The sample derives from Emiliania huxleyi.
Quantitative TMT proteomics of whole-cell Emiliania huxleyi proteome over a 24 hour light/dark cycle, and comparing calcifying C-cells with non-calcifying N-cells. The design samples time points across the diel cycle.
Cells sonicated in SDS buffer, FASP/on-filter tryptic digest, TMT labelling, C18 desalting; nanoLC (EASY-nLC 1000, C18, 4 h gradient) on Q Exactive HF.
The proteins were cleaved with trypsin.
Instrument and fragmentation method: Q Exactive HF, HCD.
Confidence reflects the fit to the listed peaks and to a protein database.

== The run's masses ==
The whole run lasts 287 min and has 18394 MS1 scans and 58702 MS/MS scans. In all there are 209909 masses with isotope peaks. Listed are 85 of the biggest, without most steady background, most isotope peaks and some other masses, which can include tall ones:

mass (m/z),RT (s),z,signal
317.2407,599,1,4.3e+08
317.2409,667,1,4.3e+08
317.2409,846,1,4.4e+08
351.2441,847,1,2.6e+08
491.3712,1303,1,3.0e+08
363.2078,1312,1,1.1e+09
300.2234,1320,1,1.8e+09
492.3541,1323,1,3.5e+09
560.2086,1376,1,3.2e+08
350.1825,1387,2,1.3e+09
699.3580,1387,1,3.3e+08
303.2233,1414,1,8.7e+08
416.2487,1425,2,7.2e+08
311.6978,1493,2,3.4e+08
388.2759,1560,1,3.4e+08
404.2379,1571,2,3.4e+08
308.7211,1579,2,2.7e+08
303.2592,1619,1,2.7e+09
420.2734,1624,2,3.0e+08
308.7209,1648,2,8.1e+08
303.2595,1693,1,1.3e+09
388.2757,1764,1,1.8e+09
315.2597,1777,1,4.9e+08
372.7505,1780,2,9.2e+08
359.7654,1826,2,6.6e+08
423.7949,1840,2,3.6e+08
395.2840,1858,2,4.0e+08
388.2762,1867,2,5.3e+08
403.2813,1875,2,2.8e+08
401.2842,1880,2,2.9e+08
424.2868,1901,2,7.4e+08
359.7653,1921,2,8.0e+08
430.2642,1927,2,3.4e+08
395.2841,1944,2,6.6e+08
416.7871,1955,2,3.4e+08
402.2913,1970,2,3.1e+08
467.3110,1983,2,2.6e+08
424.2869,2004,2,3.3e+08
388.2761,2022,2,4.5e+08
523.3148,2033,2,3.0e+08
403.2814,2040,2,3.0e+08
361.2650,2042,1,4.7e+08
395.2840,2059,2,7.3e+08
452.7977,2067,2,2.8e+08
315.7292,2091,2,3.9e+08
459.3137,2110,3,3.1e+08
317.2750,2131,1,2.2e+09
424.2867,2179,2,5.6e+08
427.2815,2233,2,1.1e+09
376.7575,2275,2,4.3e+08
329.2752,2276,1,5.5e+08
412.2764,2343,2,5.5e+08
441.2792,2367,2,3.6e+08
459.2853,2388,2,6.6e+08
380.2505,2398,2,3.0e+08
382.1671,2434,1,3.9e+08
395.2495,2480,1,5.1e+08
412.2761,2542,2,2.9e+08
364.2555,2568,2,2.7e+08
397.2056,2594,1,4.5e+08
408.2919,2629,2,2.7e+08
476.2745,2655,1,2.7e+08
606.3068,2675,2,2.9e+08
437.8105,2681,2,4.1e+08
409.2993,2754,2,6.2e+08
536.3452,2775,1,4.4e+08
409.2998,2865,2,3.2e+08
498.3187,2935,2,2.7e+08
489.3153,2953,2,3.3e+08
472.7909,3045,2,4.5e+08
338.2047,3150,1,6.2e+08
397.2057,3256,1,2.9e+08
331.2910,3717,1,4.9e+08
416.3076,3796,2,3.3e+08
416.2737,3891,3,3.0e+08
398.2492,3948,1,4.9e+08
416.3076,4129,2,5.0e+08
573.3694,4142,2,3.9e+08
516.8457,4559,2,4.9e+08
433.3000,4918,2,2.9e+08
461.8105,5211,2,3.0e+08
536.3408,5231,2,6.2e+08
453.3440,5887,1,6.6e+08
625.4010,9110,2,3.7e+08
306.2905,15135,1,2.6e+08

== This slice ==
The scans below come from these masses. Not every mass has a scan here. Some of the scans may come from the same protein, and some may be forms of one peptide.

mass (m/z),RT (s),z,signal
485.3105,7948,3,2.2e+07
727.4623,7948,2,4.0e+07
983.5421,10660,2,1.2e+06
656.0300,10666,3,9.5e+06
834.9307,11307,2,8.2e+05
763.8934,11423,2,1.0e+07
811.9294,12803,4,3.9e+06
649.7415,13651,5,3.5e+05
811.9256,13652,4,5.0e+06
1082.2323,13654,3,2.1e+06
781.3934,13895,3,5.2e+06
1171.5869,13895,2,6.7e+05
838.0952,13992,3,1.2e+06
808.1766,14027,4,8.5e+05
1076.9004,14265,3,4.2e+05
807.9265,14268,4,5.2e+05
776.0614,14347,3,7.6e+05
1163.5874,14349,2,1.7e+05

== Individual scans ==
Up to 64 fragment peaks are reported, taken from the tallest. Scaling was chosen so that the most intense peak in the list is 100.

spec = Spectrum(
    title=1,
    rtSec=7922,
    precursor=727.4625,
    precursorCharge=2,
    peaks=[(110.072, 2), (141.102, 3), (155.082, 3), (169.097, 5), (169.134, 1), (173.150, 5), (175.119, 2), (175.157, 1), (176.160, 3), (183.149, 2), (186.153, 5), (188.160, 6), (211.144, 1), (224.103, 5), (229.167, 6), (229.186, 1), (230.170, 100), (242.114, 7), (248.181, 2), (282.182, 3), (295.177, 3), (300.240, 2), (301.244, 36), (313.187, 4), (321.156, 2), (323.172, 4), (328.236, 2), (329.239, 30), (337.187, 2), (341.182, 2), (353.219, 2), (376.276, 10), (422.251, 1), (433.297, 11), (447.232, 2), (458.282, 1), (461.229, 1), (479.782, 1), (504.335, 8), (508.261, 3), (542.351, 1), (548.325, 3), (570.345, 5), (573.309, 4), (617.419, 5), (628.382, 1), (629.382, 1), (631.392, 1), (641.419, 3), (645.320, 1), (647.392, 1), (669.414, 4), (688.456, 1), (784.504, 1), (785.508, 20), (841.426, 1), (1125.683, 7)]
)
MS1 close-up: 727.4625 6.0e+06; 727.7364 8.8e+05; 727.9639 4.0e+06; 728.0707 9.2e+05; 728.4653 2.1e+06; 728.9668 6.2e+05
Proposed sequence: (+229.16)-VPGSVPALAGK(+229.16)
Match confidence: 99%
Other possibilities: none
From: Light harvesting protein (Lhcf24, R1DAV6)
Fragment ions: {"224.10": "int. PGS-18", "230.17": "cleaved tag", "242.11": "int. PGS", "282.18": "int. PAL", "301.24": "a1", "313.19": "int. ALAG", "329.24": "b1", "341.18": "int. PGSV", "353.22": "int. PALA", "376.28": "y1", "433.30": "y2", "504.34": "y3", "542.35": "a4", "570.35": "b4", "617.42": "y4", "641.42": "a5", "669.41": "b5", "688.46": "y5", "785.51": "y6", "1125.68": "y10"}

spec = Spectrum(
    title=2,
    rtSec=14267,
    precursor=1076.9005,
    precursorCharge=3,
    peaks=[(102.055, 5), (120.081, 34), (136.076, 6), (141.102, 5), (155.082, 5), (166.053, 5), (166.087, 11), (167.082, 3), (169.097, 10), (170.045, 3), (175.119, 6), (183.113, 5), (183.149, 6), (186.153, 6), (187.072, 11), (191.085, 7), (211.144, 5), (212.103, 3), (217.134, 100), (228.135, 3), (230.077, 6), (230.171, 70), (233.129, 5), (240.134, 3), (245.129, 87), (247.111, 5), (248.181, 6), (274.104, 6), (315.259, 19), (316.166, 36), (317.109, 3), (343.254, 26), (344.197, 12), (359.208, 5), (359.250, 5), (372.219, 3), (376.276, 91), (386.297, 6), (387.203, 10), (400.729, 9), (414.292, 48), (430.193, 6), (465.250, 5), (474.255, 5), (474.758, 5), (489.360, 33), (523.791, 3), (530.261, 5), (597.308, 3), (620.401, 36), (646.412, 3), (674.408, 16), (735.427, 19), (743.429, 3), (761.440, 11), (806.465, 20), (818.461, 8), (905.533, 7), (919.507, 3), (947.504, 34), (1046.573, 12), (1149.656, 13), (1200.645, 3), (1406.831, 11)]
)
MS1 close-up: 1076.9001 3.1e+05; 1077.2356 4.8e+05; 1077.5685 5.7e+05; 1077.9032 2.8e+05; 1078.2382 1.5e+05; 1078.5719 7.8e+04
Proposed sequence: (+229.16)-IAPYSGEVM(+15.99)APFAASDNLPFVADMLK(+229.16)
Match confidence: 99%
Other possibilities: none
From: Light harvesting protein (Lhcf24, R1DAV6)
Fragment ions: {"102.06": "immonium E", "120.08": "immonium F", "136.08": "immonium Y", "141.10": "int. AP-28", "169.10": "int. AP", "183.15": "int. LP-28", "187.07": "int. GE", "211.14": "int. LP", "217.13": "int. PF-28", "228.14": "int. NL", "230.08": "int. DN", "230.17": "cleaved tag", "245.13": "int. PF", "247.11": "int. VM(+15.99)", "274.10": "int. SGE", "315.26": "a1", "316.17": "int. APF", "317.11": "int. SDN", "343.25": "b1", "344.20": "int. PFV", "359.21": "y4-18^2", "359.25": "y1-17", "376.28": "y1", "386.30": "a2", "387.20": "int. APFA", "414.29": "b2", "430.19": "int. SDNL", "489.36": "y2", "530.26": "int. PFVAD", "620.40": "y3", "646.41": "a4", "674.41": "b4", "735.43": "y4", "743.43": "b5-18", "761.44": "b5", "806.47": "y5", "818.46": "b6", "905.53": "y6", "919.51": "a7", "947.50": "b7", "1046.57": "b8", "1149.66": "y8", "1200.65": "b10-64"}

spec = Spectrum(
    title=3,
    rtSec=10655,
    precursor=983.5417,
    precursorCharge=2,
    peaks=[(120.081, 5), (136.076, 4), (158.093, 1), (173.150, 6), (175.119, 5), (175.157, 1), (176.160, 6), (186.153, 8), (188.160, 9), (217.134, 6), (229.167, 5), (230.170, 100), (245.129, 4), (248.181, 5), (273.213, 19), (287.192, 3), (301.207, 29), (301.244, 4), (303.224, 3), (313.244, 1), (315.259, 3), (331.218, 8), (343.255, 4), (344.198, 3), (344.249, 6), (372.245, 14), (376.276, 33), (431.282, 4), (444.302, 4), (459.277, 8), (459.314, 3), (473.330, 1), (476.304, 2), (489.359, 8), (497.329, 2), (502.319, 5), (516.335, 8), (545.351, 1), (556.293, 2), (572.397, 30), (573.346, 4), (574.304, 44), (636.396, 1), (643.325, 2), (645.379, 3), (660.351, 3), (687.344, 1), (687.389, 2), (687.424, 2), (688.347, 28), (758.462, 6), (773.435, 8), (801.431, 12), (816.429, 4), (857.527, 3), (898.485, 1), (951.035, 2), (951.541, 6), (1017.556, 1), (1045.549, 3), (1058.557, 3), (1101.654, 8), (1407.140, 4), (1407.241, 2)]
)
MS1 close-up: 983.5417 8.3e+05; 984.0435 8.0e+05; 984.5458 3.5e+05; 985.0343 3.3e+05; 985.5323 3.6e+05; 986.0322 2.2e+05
Proposed sequence: (+229.16)-AASDNLPFVADM(+15.99)LK(+229.16)
Match confidence: 99%
Other possibilities: none
From: Light harvesting protein (Lhcf24, R1DAV6)
Fragment ions: {"120.08": "immonium F", "217.13": "int. PF-28", "230.17": "cleaved tag", "245.13": "int. PF", "273.21": "a1", "301.21": "b1", "344.20": "int. PFV", "344.25": "a2", "372.25": "b2", "376.28": "y1", "431.28": "a3", "459.28": "b3", "489.36": "y2", "556.29": "b4-18", "572.40": "y3-64", "574.30": "b4", "636.40": "y3", "660.35": "a5", "687.42": "y4-64", "688.35": "b5", "758.46": "y5-64", "773.44": "a6", "801.43": "b6", "857.53": "y6-64", "898.49": "b7", "951.54": "precursor-64^2", "1017.56": "a8", "1045.55": "b8", "1101.65": "y8-64"}

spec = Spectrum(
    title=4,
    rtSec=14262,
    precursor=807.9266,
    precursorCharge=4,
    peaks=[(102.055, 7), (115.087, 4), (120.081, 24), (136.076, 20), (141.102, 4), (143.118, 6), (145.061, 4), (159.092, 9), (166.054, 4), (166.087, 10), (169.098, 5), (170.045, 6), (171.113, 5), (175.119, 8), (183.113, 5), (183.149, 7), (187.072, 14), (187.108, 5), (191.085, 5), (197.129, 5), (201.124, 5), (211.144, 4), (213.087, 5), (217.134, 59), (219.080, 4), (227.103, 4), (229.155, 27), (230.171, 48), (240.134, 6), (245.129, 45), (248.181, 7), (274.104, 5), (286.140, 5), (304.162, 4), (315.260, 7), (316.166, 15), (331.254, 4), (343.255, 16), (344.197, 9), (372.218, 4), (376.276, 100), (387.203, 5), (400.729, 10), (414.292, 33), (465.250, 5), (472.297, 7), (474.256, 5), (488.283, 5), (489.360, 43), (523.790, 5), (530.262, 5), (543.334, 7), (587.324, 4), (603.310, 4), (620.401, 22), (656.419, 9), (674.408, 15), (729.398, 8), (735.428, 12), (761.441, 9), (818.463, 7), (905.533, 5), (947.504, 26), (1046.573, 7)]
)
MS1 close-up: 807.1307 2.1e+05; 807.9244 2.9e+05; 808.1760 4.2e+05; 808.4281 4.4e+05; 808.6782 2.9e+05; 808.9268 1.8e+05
The same neutral mass as scan 2, at another charge and at about the same time. The peaks in common include that scan's b6, b7, b8, y1, y2, y3, y4 and y6.
Proposed sequence: (+229.16)-IAPYSGEVM(+15.99)APFAASDNLPFVADMLK(+229.16)
Match confidence: 90%
Other possibilities: none
From: Light harvesting protein (Lhcf24, R1DAV6)
Fragment ions: {"102.06": "immonium E", "120.08": "immonium F", "136.08": "immonium Y", "141.10": "int. AP-28", "143.12": "int. VA-28", "145.06": "int. SG", "169.10": "int. AP", "171.11": "int. VA", "183.15": "int. LP-28", "187.07": "int. GE", "191.09": "int. M(+15.99)A-28", "211.14": "int. LP", "217.13": "int. PF-28", "219.08": "int. M(+15.99)A", "230.17": "cleaved tag", "245.13": "int. PF", "274.10": "int. SGE", "286.14": "int. GEV", "315.26": "a1", "316.17": "int. APF", "343.26": "b1", "344.20": "int. PFV", "376.28": "y1", "387.20": "int. APFA", "414.29": "b2", "489.36": "y2", "530.26": "int. PFVAD", "620.40": "y3", "674.41": "b4", "735.43": "y4", "761.44": "b5", "818.46": "b6", "905.53": "y6", "947.50": "b7", "1046.57": "b8"}

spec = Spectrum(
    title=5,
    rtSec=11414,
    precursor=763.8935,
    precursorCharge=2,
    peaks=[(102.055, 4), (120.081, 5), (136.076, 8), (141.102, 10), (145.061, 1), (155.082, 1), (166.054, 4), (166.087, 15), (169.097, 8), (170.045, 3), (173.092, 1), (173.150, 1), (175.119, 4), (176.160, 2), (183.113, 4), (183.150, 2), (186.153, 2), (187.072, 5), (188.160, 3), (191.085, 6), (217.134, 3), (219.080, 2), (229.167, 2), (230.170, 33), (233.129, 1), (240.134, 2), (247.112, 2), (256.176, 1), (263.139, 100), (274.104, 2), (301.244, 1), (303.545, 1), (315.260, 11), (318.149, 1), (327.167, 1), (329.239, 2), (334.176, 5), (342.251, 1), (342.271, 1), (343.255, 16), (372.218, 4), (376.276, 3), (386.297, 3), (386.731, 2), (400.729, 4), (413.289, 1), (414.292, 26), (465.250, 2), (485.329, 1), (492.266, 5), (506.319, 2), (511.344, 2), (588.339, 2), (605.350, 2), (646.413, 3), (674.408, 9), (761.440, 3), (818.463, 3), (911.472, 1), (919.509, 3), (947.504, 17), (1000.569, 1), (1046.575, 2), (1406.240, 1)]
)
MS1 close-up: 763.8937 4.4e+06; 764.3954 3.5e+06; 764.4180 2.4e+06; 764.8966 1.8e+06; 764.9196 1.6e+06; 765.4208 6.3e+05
Relative to scan 4, the neutral mass is about 1701.90 Da lighter. Recurring here: that scan's b1, b2, b4, b5, b6, b7 and b8.
Proposed sequence: (+229.16)-IAPYSGEVM(+15.99)APF
Match confidence: 99%
Other possibilities: none
From: Light harvesting protein (Lhcf24, R1DAV6)
Fragment ions: {"102.06": "immonium E", "120.08": "immonium F", "136.08": "immonium Y", "141.10": "int. AP-28", "145.06": "int. SG", "166.09": "y1", "169.10": "int. AP", "187.07": "int. GE", "191.09": "int. M(+15.99)A-28", "219.08": "int. M(+15.99)A", "230.17": "cleaved tag", "247.11": "int. VM(+15.99)", "263.14": "y2", "274.10": "int. SGE", "315.26": "a1", "318.15": "int. VM(+15.99)A", "334.18": "y3", "343.26": "b1", "386.30": "a2", "414.29": "b2", "511.34": "b3", "646.41": "a4", "674.41": "b4", "761.44": "b5", "818.46": "b6", "919.51": "a7", "947.50": "b7", "1046.58": "b8"}

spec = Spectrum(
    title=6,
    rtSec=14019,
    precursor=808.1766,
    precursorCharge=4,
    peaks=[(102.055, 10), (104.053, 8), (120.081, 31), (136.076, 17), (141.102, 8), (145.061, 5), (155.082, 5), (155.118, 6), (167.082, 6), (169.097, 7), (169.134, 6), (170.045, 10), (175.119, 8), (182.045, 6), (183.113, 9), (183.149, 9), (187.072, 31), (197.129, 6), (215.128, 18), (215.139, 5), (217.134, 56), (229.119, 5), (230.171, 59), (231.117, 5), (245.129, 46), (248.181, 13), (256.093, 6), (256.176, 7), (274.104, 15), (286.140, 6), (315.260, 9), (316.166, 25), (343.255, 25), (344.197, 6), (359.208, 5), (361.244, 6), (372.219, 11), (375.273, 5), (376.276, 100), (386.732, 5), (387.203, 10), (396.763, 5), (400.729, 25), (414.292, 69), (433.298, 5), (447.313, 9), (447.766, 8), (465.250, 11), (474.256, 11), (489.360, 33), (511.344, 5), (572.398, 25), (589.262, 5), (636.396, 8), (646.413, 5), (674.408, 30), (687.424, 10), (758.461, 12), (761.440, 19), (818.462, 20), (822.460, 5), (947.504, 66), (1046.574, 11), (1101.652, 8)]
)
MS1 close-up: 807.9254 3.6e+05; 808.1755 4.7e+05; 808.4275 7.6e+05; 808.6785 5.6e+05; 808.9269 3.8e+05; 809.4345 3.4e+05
Proposed sequence: (+229.16)-IAPYSGEVMAPFAASDNLPFVADM(+15.99)LK(+229.16) picked at isotope +1
Match confidence: 90%
Other possibilities: none
From: Light harvesting protein (Lhcf24, R1DAV6)
Fragment ions: {"102.06": "immonium E", "104.05": "immonium M", "120.08": "immonium F", "136.08": "immonium Y", "141.10": "int. AP-28", "145.06": "int. SG", "169.10": "int. AP", "187.07": "int. GE", "217.13": "int. PF-28", "229.12": "int. EV", "230.17": "cleaved tag", "231.12": "int. VM", "245.13": "int. PF", "256.09": "int. SGE-18", "274.10": "int. SGE", "286.14": "int. GEV", "315.26": "a1", "316.17": "int. APF", "343.26": "b1", "344.20": "int. PFV", "376.28": "y1", "387.20": "int. APFA", "414.29": "b2", "489.36": "y2", "511.34": "b3", "572.40": "y3-64", "589.26": "int. PFAASD", "636.40": "y3", "646.41": "a4", "674.41": "b4", "687.42": "y4-64", "758.46": "y5-64", "761.44": "b5", "818.46": "b6", "822.46": "y5", "947.50": "b7", "1046.57": "b8", "1101.65": "y8-64"}

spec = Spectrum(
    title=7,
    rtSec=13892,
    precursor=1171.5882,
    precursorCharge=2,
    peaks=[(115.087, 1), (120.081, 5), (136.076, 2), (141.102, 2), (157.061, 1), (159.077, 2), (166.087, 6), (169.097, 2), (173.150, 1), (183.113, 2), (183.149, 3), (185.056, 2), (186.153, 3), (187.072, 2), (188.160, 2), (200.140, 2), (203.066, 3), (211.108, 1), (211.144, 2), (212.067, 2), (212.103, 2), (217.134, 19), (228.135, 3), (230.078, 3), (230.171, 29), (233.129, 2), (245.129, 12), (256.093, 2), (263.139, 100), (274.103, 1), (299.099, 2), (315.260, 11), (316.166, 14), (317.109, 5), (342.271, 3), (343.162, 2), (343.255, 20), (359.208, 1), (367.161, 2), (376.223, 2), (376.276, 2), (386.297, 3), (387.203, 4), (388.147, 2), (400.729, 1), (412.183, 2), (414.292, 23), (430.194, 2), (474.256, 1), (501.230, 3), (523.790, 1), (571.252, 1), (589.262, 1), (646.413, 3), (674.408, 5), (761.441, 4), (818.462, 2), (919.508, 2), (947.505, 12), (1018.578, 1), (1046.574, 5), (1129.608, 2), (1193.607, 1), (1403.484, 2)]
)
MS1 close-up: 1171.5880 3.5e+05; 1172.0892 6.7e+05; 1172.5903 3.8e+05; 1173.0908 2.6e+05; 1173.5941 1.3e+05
Against scan 5, this peptide measures about 815.39 Da heavier. The peaks in common include scan 5's b2, b4, b5, b6, b7, b8, y1 and y2.
Proposed sequence: (+229.16)-IAPYSGEVM(+15.99)APFAASDNLPF
Match confidence: 99%
Other possibilities: none
From: Light harvesting protein (Lhcf24, R1DAV6)
Fragment ions: {"120.08": "immonium F", "136.08": "immonium Y", "141.10": "int. AP-28", "159.08": "int. AS", "166.09": "y1", "169.10": "int. AP", "183.15": "int. LP-28", "185.06": "int. SD-18", "187.07": "int. GE", "200.14": "int. NL-28", "203.07": "int. SD", "211.14": "int. LP", "228.14": "int. NL", "230.08": "int. DN", "230.17": "cleaved tag", "245.13": "y2-18", "256.09": "int. SGE-18", "263.14": "y2", "274.10": "int. SGE", "299.10": "int. SDN-18", "315.26": "a1", "316.17": "int. APF", "317.11": "int. SDN", "343.16": "int. DNL", "343.26": "b1", "376.22": "y3", "386.30": "a2", "387.20": "int. APFA", "388.15": "int. ASDN", "414.29": "b2", "430.19": "int. SDNL", "589.26": "int. PFAASD", "646.41": "a4", "674.41": "b4", "761.44": "b5", "818.46": "b6", "919.51": "a7", "947.51": "b7", "1018.58": "a8", "1046.57": "b8", "1129.61": "b9-64", "1193.61": "b9"}

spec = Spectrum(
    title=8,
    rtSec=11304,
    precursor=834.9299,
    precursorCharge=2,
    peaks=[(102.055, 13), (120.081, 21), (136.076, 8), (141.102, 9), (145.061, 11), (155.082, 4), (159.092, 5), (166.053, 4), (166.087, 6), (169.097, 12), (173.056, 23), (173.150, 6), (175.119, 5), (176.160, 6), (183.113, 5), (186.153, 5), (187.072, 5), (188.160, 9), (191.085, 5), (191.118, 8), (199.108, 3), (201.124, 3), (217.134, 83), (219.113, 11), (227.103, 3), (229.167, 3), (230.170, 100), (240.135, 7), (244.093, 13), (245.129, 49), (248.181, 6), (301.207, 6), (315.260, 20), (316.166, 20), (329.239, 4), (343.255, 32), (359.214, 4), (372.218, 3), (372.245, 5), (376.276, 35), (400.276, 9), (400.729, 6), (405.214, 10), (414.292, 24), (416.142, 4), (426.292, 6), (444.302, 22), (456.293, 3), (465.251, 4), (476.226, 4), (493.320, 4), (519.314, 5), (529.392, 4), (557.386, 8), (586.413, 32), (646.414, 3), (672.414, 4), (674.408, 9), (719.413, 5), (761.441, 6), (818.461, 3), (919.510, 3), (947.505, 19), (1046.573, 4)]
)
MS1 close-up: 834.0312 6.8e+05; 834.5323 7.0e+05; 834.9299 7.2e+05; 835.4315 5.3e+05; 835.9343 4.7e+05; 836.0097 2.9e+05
Against scan 5, this peptide measures about 142.07 Da heavier. The peaks in common include scan 5's b1, b2, b4, b5, b6, b7 and b8. Shifted by that mass: scan 5's y2 to 405.21 (y4 here).
Proposed sequence: (+229.16)-IAPYSGEVM(+15.99)APFAA
Match confidence: 99%
Other possibilities: none
From: Light harvesting protein (Lhcf24, R1DAV6)
Fragment ions: {"102.06": "immonium E", "120.08": "immonium F", "136.08": "immonium Y", "230.17": "cleaved tag", "315.26": "a1", "316.17": "int. APF", "343.26": "b1", "405.21": "y4", "414.29": "b2", "646.41": "a4", "674.41": "b4", "761.44": "b5", "818.46": "b6", "919.51": "a7", "947.51": "b7", "1046.57": "b8"}

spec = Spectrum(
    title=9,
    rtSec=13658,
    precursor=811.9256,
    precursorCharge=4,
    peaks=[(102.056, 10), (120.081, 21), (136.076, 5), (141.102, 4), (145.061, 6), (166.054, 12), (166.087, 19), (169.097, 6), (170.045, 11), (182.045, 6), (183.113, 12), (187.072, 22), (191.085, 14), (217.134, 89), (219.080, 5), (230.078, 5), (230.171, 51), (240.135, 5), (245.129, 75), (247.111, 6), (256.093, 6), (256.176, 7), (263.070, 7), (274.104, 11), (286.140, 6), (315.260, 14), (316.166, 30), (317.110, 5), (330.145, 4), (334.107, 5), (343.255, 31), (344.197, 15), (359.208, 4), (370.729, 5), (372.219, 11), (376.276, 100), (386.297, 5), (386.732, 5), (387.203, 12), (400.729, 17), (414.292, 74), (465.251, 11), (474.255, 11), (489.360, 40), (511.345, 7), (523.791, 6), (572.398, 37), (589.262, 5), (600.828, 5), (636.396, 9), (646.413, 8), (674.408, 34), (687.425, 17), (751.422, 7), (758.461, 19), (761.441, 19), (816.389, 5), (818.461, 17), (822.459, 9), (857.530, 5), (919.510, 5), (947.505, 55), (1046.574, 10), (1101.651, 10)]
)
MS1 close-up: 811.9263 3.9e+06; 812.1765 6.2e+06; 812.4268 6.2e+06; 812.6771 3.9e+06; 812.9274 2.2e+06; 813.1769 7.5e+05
Relative to scan 2, the neutral mass is about 15.99 Da heavier. Shared peaks include scan 2's b2, b4, b5, b6, b7, b8, y1 and y2. Shifted by that mass: that scan's y3 to 636.40, y4 to 751.42, y5 to 822.46.
Proposed sequence: (+229.16)-IAPYSGEVM(+15.99)APFAASDNLPFVADM(+15.99)LK(+229.16)
Match confidence: 99%
Other possibilities: none
From: Light harvesting protein (Lhcf24, R1DAV6)
Fragment ions: {"102.06": "immonium E", "120.08": "immonium F", "136.08": "immonium Y", "141.10": "int. AP-28", "145.06": "int. SG", "169.10": "int. AP", "187.07": "int. GE", "191.09": "int. M(+15.99)A-28", "217.13": "int. PF-28", "219.08": "int. M(+15.99)A", "230.08": "int. DN", "230.17": "cleaved tag", "245.13": "int. PF", "247.11": "int. VM(+15.99)", "256.09": "int. SGE-18", "263.07": "int. DM(+15.99)", "274.10": "int. SGE", "286.14": "int. GEV", "315.26": "a1", "316.17": "int. APF", "317.11": "int. SDN", "334.11": "int. ADM(+15.99)", "343.26": "b1", "344.20": "int. PFV", "376.28": "y1", "386.30": "a2", "387.20": "int. APFA", "414.29": "b2", "489.36": "y2", "511.35": "b3", "572.40": "y3-64", "589.26": "int. PFAASD", "636.40": "y3", "646.41": "a4", "674.41": "b4", "687.43": "y4-64", "751.42": "y4", "758.46": "y5-64", "761.44": "b5", "818.46": "b6", "822.46": "y5", "857.53": "y6-64", "919.51": "a7", "947.51": "b7", "1046.57": "b8", "1101.65": "y8-64"}

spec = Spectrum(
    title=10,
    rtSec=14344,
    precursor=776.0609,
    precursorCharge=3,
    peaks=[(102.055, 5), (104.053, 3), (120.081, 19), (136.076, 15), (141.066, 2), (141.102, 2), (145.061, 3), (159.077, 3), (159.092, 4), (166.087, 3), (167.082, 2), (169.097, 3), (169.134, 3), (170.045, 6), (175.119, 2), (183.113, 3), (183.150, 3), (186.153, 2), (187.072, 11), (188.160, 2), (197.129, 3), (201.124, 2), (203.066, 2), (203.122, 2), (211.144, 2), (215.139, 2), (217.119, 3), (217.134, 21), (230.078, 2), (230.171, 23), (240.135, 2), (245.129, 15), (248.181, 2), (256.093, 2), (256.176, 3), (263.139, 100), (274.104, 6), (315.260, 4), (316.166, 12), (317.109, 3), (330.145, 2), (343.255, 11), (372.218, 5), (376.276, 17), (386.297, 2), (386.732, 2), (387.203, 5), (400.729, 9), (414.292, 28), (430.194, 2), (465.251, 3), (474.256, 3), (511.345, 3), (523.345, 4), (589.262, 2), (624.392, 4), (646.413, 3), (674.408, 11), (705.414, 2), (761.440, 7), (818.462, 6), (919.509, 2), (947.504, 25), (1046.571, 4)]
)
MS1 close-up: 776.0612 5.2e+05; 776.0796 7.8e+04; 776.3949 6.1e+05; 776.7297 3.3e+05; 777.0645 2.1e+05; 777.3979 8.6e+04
Relative to scan 7, this peptide measures about 16.00 Da lighter. Shared peaks include that scan's b2, b4, b5, b6, b7, b8, y1 and y2.
Proposed sequence: (+229.16)-IAPYSGEVMAPFAASDNLPF
Match confidence: 99%
Other possibilities: none
From: Light harvesting protein (Lhcf24, R1DAV6)
Fragment ions: {"102.06": "immonium E", "104.05": "immonium M", "120.08": "immonium F", "136.08": "immonium Y", "141.07": "int. AS-18", "141.10": "int. AP-28", "145.06": "int. SG", "159.08": "int. AS", "166.09": "y1", "169.10": "int. AP", "183.15": "int. LP-28", "187.07": "int. GE", "203.07": "int. SD", "211.14": "int. LP", "230.08": "int. DN", "230.17": "cleaved tag", "245.13": "y2-18", "256.09": "int. SGE-18", "263.14": "y2", "274.10": "int. SGE", "315.26": "a1", "316.17": "int. APF", "317.11": "int. SDN", "343.26": "b1", "386.30": "a2", "387.20": "int. APFA", "414.29": "b2", "430.19": "int. SDNL", "511.35": "b3", "589.26": "int. PFAASD", "646.41": "a4", "674.41": "b4", "761.44": "b5", "818.46": "b6", "919.51": "a7", "947.50": "b7", "1046.57": "b8"}

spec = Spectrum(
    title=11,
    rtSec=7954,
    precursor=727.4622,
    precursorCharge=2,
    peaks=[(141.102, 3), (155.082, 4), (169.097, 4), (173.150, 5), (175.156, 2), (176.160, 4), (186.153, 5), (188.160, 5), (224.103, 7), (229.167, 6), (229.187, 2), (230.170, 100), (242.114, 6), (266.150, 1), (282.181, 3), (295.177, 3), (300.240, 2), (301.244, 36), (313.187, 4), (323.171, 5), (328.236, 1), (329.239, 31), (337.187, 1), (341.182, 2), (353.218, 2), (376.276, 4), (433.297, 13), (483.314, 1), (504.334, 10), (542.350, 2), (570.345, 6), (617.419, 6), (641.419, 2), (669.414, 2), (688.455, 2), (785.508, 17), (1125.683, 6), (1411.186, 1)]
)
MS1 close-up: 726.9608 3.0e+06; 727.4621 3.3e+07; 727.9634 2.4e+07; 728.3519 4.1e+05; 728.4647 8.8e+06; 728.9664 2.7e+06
Same precursor as scan 1. The peaks in common include scan 1's b5, y1, y2, y3, y4, y5, y6 and y10.
Proposed sequence: (+229.16)-VPGSVPALAGK(+229.16)
Match confidence: 99%
Other possibilities: none
From: Light harvesting protein (Lhcf24, R1DAV6)
Fragment ions: {"141.10": "int. PA-28", "155.08": "int. PG", "169.10": "int. PA", "224.10": "int. PGS-18", "230.17": "cleaved tag", "242.11": "int. PGS", "282.18": "int. PAL", "301.24": "a1", "313.19": "int. ALAG", "329.24": "b1", "341.18": "int. PGSV", "353.22": "int. PALA", "376.28": "y1", "433.30": "y2", "483.31": "b3", "504.33": "y3", "542.35": "a4", "570.35": "b4", "617.42": "y4", "641.42": "a5", "669.41": "b5", "688.46": "y5", "785.51": "y6", "1125.68": "y10"}

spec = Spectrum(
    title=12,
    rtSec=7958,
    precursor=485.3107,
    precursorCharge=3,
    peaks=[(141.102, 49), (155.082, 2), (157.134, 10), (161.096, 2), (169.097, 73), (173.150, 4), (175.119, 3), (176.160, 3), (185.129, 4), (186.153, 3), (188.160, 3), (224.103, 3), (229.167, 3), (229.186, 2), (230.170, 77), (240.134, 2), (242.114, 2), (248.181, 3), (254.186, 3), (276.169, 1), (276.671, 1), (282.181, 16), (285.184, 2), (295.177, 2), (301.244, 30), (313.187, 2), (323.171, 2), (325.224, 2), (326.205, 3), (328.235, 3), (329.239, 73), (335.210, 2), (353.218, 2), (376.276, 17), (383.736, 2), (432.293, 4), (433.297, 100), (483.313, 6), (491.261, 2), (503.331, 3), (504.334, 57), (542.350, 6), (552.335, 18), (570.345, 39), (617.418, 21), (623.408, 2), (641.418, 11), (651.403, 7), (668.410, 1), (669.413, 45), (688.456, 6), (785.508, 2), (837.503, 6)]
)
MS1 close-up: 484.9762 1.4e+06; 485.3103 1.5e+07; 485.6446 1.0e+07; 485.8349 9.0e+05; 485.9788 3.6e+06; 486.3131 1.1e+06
The same neutral mass as scan 1, at another charge. The peaks in common include scan 1's b4, b5, y1, y2, y3, y4, y5 and y6.
Proposed sequence: (+229.16)-VPGSVPALAGK(+229.16)
Match confidence: 99%
Other possibilities: none
From: Light harvesting protein (Lhcf24, R1DAV6)
Fragment ions: {"141.10": "int. PA-28", "155.08": "int. PG", "157.13": "int. AL-28", "169.10": "int. PA", "185.13": "int. AL", "224.10": "int. PGS-18", "230.17": "cleaved tag", "242.11": "int. PGS", "282.18": "int. PAL", "301.24": "a1", "313.19": "int. ALAG", "329.24": "b1", "353.22": "int. PALA", "376.28": "y1", "433.30": "y2", "483.31": "b3", "504.33": "y3", "542.35": "a4", "552.34": "b4-18", "570.35": "b4", "617.42": "y4", "641.42": "a5", "651.40": "b5-18", "669.41": "b5", "688.46": "y5", "785.51": "y6", "837.50": "b7"}

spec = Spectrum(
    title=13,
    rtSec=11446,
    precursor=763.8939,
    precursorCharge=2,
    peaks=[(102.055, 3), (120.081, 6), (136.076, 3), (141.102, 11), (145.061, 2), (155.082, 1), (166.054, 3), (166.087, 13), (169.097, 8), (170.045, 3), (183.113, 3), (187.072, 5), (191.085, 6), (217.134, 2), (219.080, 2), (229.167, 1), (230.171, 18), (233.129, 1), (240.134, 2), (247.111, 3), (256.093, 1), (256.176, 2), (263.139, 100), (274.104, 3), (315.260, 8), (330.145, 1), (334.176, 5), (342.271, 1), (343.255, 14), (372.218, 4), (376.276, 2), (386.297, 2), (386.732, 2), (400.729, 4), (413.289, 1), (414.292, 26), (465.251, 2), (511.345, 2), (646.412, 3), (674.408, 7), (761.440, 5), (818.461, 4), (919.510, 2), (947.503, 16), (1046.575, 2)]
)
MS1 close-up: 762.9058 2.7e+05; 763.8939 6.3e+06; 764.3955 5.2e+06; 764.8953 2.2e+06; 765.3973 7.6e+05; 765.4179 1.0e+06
The same precursor as scan 5. Recurring here: that scan's b4, b5, b6, b7, b8, y1, y2 and y3.
Proposed sequence: (+229.16)-IAPYSGEVM(+15.99)APF
Match confidence: 99%
Other possibilities: none
From: Light harvesting protein (Lhcf24, R1DAV6)
Fragment ions: {"102.06": "immonium E", "120.08": "immonium F", "136.08": "immonium Y", "141.10": "int. AP-28", "145.06": "int. SG", "166.09": "y1", "169.10": "int. AP", "187.07": "int. GE", "191.09": "int. M(+15.99)A-28", "219.08": "int. M(+15.99)A", "230.17": "cleaved tag", "247.11": "int. VM(+15.99)", "256.09": "int. SGE-18", "263.14": "y2", "274.10": "int. SGE", "315.26": "a1", "334.18": "y3", "343.26": "b1", "386.30": "a2", "414.29": "b2", "511.35": "b3", "646.41": "a4", "674.41": "b4", "761.44": "b5", "818.46": "b6", "919.51": "a7", "947.50": "b7", "1046.58": "b8"}

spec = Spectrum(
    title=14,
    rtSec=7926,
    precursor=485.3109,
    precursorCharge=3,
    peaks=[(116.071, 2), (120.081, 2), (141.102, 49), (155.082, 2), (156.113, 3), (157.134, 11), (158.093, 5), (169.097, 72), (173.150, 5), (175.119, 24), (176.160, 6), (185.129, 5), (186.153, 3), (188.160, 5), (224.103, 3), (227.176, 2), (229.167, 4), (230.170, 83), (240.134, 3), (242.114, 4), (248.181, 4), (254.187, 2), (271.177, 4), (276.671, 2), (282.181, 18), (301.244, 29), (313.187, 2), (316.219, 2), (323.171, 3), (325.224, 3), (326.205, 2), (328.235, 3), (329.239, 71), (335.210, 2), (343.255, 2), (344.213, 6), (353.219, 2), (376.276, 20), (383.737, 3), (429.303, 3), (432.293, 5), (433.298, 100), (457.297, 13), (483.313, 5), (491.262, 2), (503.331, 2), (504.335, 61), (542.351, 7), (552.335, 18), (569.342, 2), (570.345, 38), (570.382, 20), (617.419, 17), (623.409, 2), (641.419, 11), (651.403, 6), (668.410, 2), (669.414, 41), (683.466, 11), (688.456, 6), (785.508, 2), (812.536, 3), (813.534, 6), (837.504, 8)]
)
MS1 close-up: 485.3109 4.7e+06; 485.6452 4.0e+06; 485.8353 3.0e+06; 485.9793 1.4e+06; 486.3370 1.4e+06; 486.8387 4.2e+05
Same neutral mass as scan 1, in a different charge state and at about the same time. Shared peaks include that scan's b4, b5, y1, y2, y3, y4, y5 and y6.
Proposed sequence: (+229.16)-VPGSVPALAGK(+229.16)
Match confidence: 99%
Other possibilities: none
From: Light harvesting protein (Lhcf24, R1DAV6)
Fragment ions: {"141.10": "int. PA-28", "155.08": "int. PG", "157.13": "int. AL-28", "169.10": "int. PA", "185.13": "int. AL", "224.10": "int. PGS-18", "230.17": "cleaved tag", "242.11": "int. PGS", "282.18": "int. PAL", "301.24": "a1", "313.19": "int. ALAG", "329.24": "b1", "353.22": "int. PALA", "376.28": "y1", "433.30": "y2", "483.31": "b3", "504.34": "y3", "542.35": "a4", "552.34": "b4-18", "570.35": "b4", "617.42": "y4", "641.42": "a5", "651.40": "b5-18", "669.41": "b5", "688.46": "y5", "785.51": "y6", "837.50": "b7"}

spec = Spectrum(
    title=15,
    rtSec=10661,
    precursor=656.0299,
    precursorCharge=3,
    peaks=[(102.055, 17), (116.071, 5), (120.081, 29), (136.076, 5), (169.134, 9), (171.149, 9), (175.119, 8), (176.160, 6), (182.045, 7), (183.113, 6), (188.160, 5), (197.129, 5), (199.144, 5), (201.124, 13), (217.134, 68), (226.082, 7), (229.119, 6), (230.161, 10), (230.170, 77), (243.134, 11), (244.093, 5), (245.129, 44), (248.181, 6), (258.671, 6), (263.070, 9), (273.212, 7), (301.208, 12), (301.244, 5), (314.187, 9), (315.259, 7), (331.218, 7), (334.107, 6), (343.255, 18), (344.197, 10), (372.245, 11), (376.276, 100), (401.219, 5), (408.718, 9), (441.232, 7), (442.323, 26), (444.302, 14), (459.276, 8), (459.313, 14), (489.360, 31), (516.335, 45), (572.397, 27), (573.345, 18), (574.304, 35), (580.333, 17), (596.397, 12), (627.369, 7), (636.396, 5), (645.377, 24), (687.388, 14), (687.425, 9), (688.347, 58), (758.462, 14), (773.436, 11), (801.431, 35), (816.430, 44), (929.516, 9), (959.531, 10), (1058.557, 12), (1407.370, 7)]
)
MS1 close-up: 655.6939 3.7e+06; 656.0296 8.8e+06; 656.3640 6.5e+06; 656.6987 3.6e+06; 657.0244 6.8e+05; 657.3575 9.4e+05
The same neutral mass as scan 3, at another charge and at about the same time. Shared peaks include that scan's b2, b3, b4, b5, b6, y1, y2 and y3.
Proposed sequence: (+229.16)-AASDNLPFVADM(+15.99)LK(+229.16)
Match confidence: 99%
Other possibilities: none
From: Light harvesting protein (Lhcf24, R1DAV6)
Fragment ions: {"120.08": "immonium F", "230.17": "cleaved tag", "273.21": "a1", "301.21": "b1", "334.11": "int. ADM(+15.99)", "344.20": "int. PFV", "372.25": "b2", "376.28": "y1", "459.28": "b3", "489.36": "y2", "572.40": "y3-64", "574.30": "b4", "636.40": "y3", "687.43": "y4-64", "688.35": "b5", "758.46": "y5-64", "773.44": "a6", "801.43": "b6"}

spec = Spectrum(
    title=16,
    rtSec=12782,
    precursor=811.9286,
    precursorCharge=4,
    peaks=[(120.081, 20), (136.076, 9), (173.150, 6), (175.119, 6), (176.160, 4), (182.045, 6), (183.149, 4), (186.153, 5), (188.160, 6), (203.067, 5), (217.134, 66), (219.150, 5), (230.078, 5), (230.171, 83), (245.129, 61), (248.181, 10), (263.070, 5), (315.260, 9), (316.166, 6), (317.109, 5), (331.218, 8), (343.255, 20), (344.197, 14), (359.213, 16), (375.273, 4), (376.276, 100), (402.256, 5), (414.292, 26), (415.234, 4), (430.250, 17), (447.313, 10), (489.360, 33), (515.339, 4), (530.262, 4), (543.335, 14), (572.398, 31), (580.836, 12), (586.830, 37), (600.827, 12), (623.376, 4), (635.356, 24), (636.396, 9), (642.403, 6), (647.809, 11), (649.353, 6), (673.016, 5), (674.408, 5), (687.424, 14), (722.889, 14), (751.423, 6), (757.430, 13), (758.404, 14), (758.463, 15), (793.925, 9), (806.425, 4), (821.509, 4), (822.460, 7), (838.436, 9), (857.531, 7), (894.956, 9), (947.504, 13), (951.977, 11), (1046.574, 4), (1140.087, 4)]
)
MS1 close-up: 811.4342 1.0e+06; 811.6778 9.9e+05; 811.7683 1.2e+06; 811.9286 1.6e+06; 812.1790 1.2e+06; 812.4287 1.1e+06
Same precursor as scan 9, but 15 min earlier. Recurring here: that scan's b4, b7, b8, y1, y2, y3, y4 and y5.
Proposed sequence: (+229.16)-IAPYSGEVM(+15.99)APFAASDNLPFVADM(+15.99)LK(+229.16)
Match confidence: 90%
Other possibilities: none
From: Light harvesting protein (Lhcf24, R1DAV6)
Fragment ions: {"120.08": "immonium F", "136.08": "immonium Y", "230.17": "cleaved tag", "315.26": "a1", "316.17": "int. APF", "317.11": "int. SDN", "343.26": "b1", "344.20": "int. PFV", "376.28": "y1", "414.29": "b2", "415.23": "int. PFVA", "489.36": "y2", "530.26": "int. PFVAD", "572.40": "y3-64", "636.40": "y3", "674.41": "b4", "687.42": "y4-64", "751.42": "y4", "758.46": "y5-64", "822.46": "y5", "857.53": "y6-64", "947.50": "b7", "1046.57": "b8"}

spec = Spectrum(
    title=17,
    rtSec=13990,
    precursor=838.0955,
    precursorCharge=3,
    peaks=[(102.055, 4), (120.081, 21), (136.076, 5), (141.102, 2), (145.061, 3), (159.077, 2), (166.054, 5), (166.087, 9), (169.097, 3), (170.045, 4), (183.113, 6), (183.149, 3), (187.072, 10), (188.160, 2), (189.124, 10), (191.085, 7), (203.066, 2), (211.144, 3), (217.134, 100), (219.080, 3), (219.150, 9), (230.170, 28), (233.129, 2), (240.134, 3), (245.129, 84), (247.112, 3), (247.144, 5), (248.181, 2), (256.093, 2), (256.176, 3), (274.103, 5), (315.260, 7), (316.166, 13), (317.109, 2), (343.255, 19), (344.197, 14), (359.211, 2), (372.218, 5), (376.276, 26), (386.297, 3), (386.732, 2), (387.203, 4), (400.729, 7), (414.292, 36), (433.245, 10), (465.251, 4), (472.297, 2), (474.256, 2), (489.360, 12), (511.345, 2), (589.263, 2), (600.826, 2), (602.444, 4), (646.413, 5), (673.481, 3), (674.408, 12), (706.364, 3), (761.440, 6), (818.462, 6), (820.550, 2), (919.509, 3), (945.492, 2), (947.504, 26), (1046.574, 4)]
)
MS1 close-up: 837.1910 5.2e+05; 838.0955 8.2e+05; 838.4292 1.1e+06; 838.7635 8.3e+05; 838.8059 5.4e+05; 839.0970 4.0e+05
Against scan 7, this peptide measures about 170.10 Da heavier. The peaks in common include scan 7's b1, b2, b4, b5, b6, b7 and b8. Moved by the same mass: scan 7's y2 to 433.25 (y4 here).
Proposed sequence: (+229.16)-IAPYSGEVM(+15.99)APFAASDNLPFVA
Match confidence: 90%
Other possibilities: none
From: Light harvesting protein (Lhcf24, R1DAV6)
Fragment ions: {"102.06": "immonium E", "120.08": "immonium F", "136.08": "immonium Y", "189.12": "y2", "230.17": "cleaved tag", "256.09": "int. SGE-18", "274.10": "int. SGE", "315.26": "a1", "316.17": "int. APF", "317.11": "int. SDN", "343.26": "b1", "344.20": "int. PFV", "386.30": "a2", "387.20": "int. APFA", "414.29": "b2", "433.25": "y4", "511.35": "b3", "589.26": "int. PFAASD", "646.41": "a4", "674.41": "b4", "761.44": "b5", "818.46": "b6", "919.51": "a7", "947.50": "b7", "1046.57": "b8"}

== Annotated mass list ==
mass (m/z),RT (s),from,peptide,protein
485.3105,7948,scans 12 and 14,(+229.16)-VPGSVPALAGK(+229.16),Lhcf24
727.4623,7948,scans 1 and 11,(+229.16)-VPGSVPALAGK(+229.16),Lhcf24
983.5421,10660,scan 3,(+229.16)-AASDNLPFVADM(+15.99)LK(+229.16),Lhcf24
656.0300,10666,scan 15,(+229.16)-AASDNLPFVADM(+15.99)LK(+229.16),Lhcf24
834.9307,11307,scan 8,(+229.16)-IAPYSGEVM(+15.99)APFAA,Lhcf24
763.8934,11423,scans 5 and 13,(+229.16)-IAPYSGEVM(+15.99)APF,Lhcf24
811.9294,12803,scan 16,(+229.16)-IAPYSGEVM(+15.99)APFAASDNLPFVADM(+15.99)LK(+229.16),Lhcf24
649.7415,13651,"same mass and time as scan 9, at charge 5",(+229.16)-IAPYSGEVM(+15.99)APFAASDNLPFVADM(+15.99)LK(+229.16),Lhcf24
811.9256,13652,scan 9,(+229.16)-IAPYSGEVM(+15.99)APFAASDNLPFVADM(+15.99)LK(+229.16),Lhcf24
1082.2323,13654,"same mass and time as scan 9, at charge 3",(+229.16)-IAPYSGEVM(+15.99)APFAASDNLPFVADM(+15.99)LK(+229.16),Lhcf24
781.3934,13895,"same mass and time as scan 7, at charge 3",(+229.16)-IAPYSGEVM(+15.99)APFAASDNLPF,Lhcf24
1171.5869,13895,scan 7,(+229.16)-IAPYSGEVM(+15.99)APFAASDNLPF,Lhcf24
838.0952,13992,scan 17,(+229.16)-IAPYSGEVM(+15.99)APFAASDNLPFVA,Lhcf24
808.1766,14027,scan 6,(+229.16)-IAPYSGEVMAPFAASDNLPFVADM(+15.99)LK(+229.16) picked at isotope +1,Lhcf24
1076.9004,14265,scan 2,(+229.16)-IAPYSGEVM(+15.99)APFAASDNLPFVADMLK(+229.16),Lhcf24
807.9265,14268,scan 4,(+229.16)-IAPYSGEVM(+15.99)APFAASDNLPFVADMLK(+229.16),Lhcf24
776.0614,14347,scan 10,(+229.16)-IAPYSGEVMAPFAASDNLPF,Lhcf24
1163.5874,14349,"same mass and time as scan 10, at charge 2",(+229.16)-IAPYSGEVMAPFAASDNLPF,Lhcf24

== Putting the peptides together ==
- Scans 1, 2, 3, 4, 5, 6, 7, 8, 9, 10, 11, 12, 13, 14, 15, 16 and 17: 7 peptides of Light harvesting protein (Lhcf24, R1DAV6). These scans cover residues 228-264 of its 268 residues.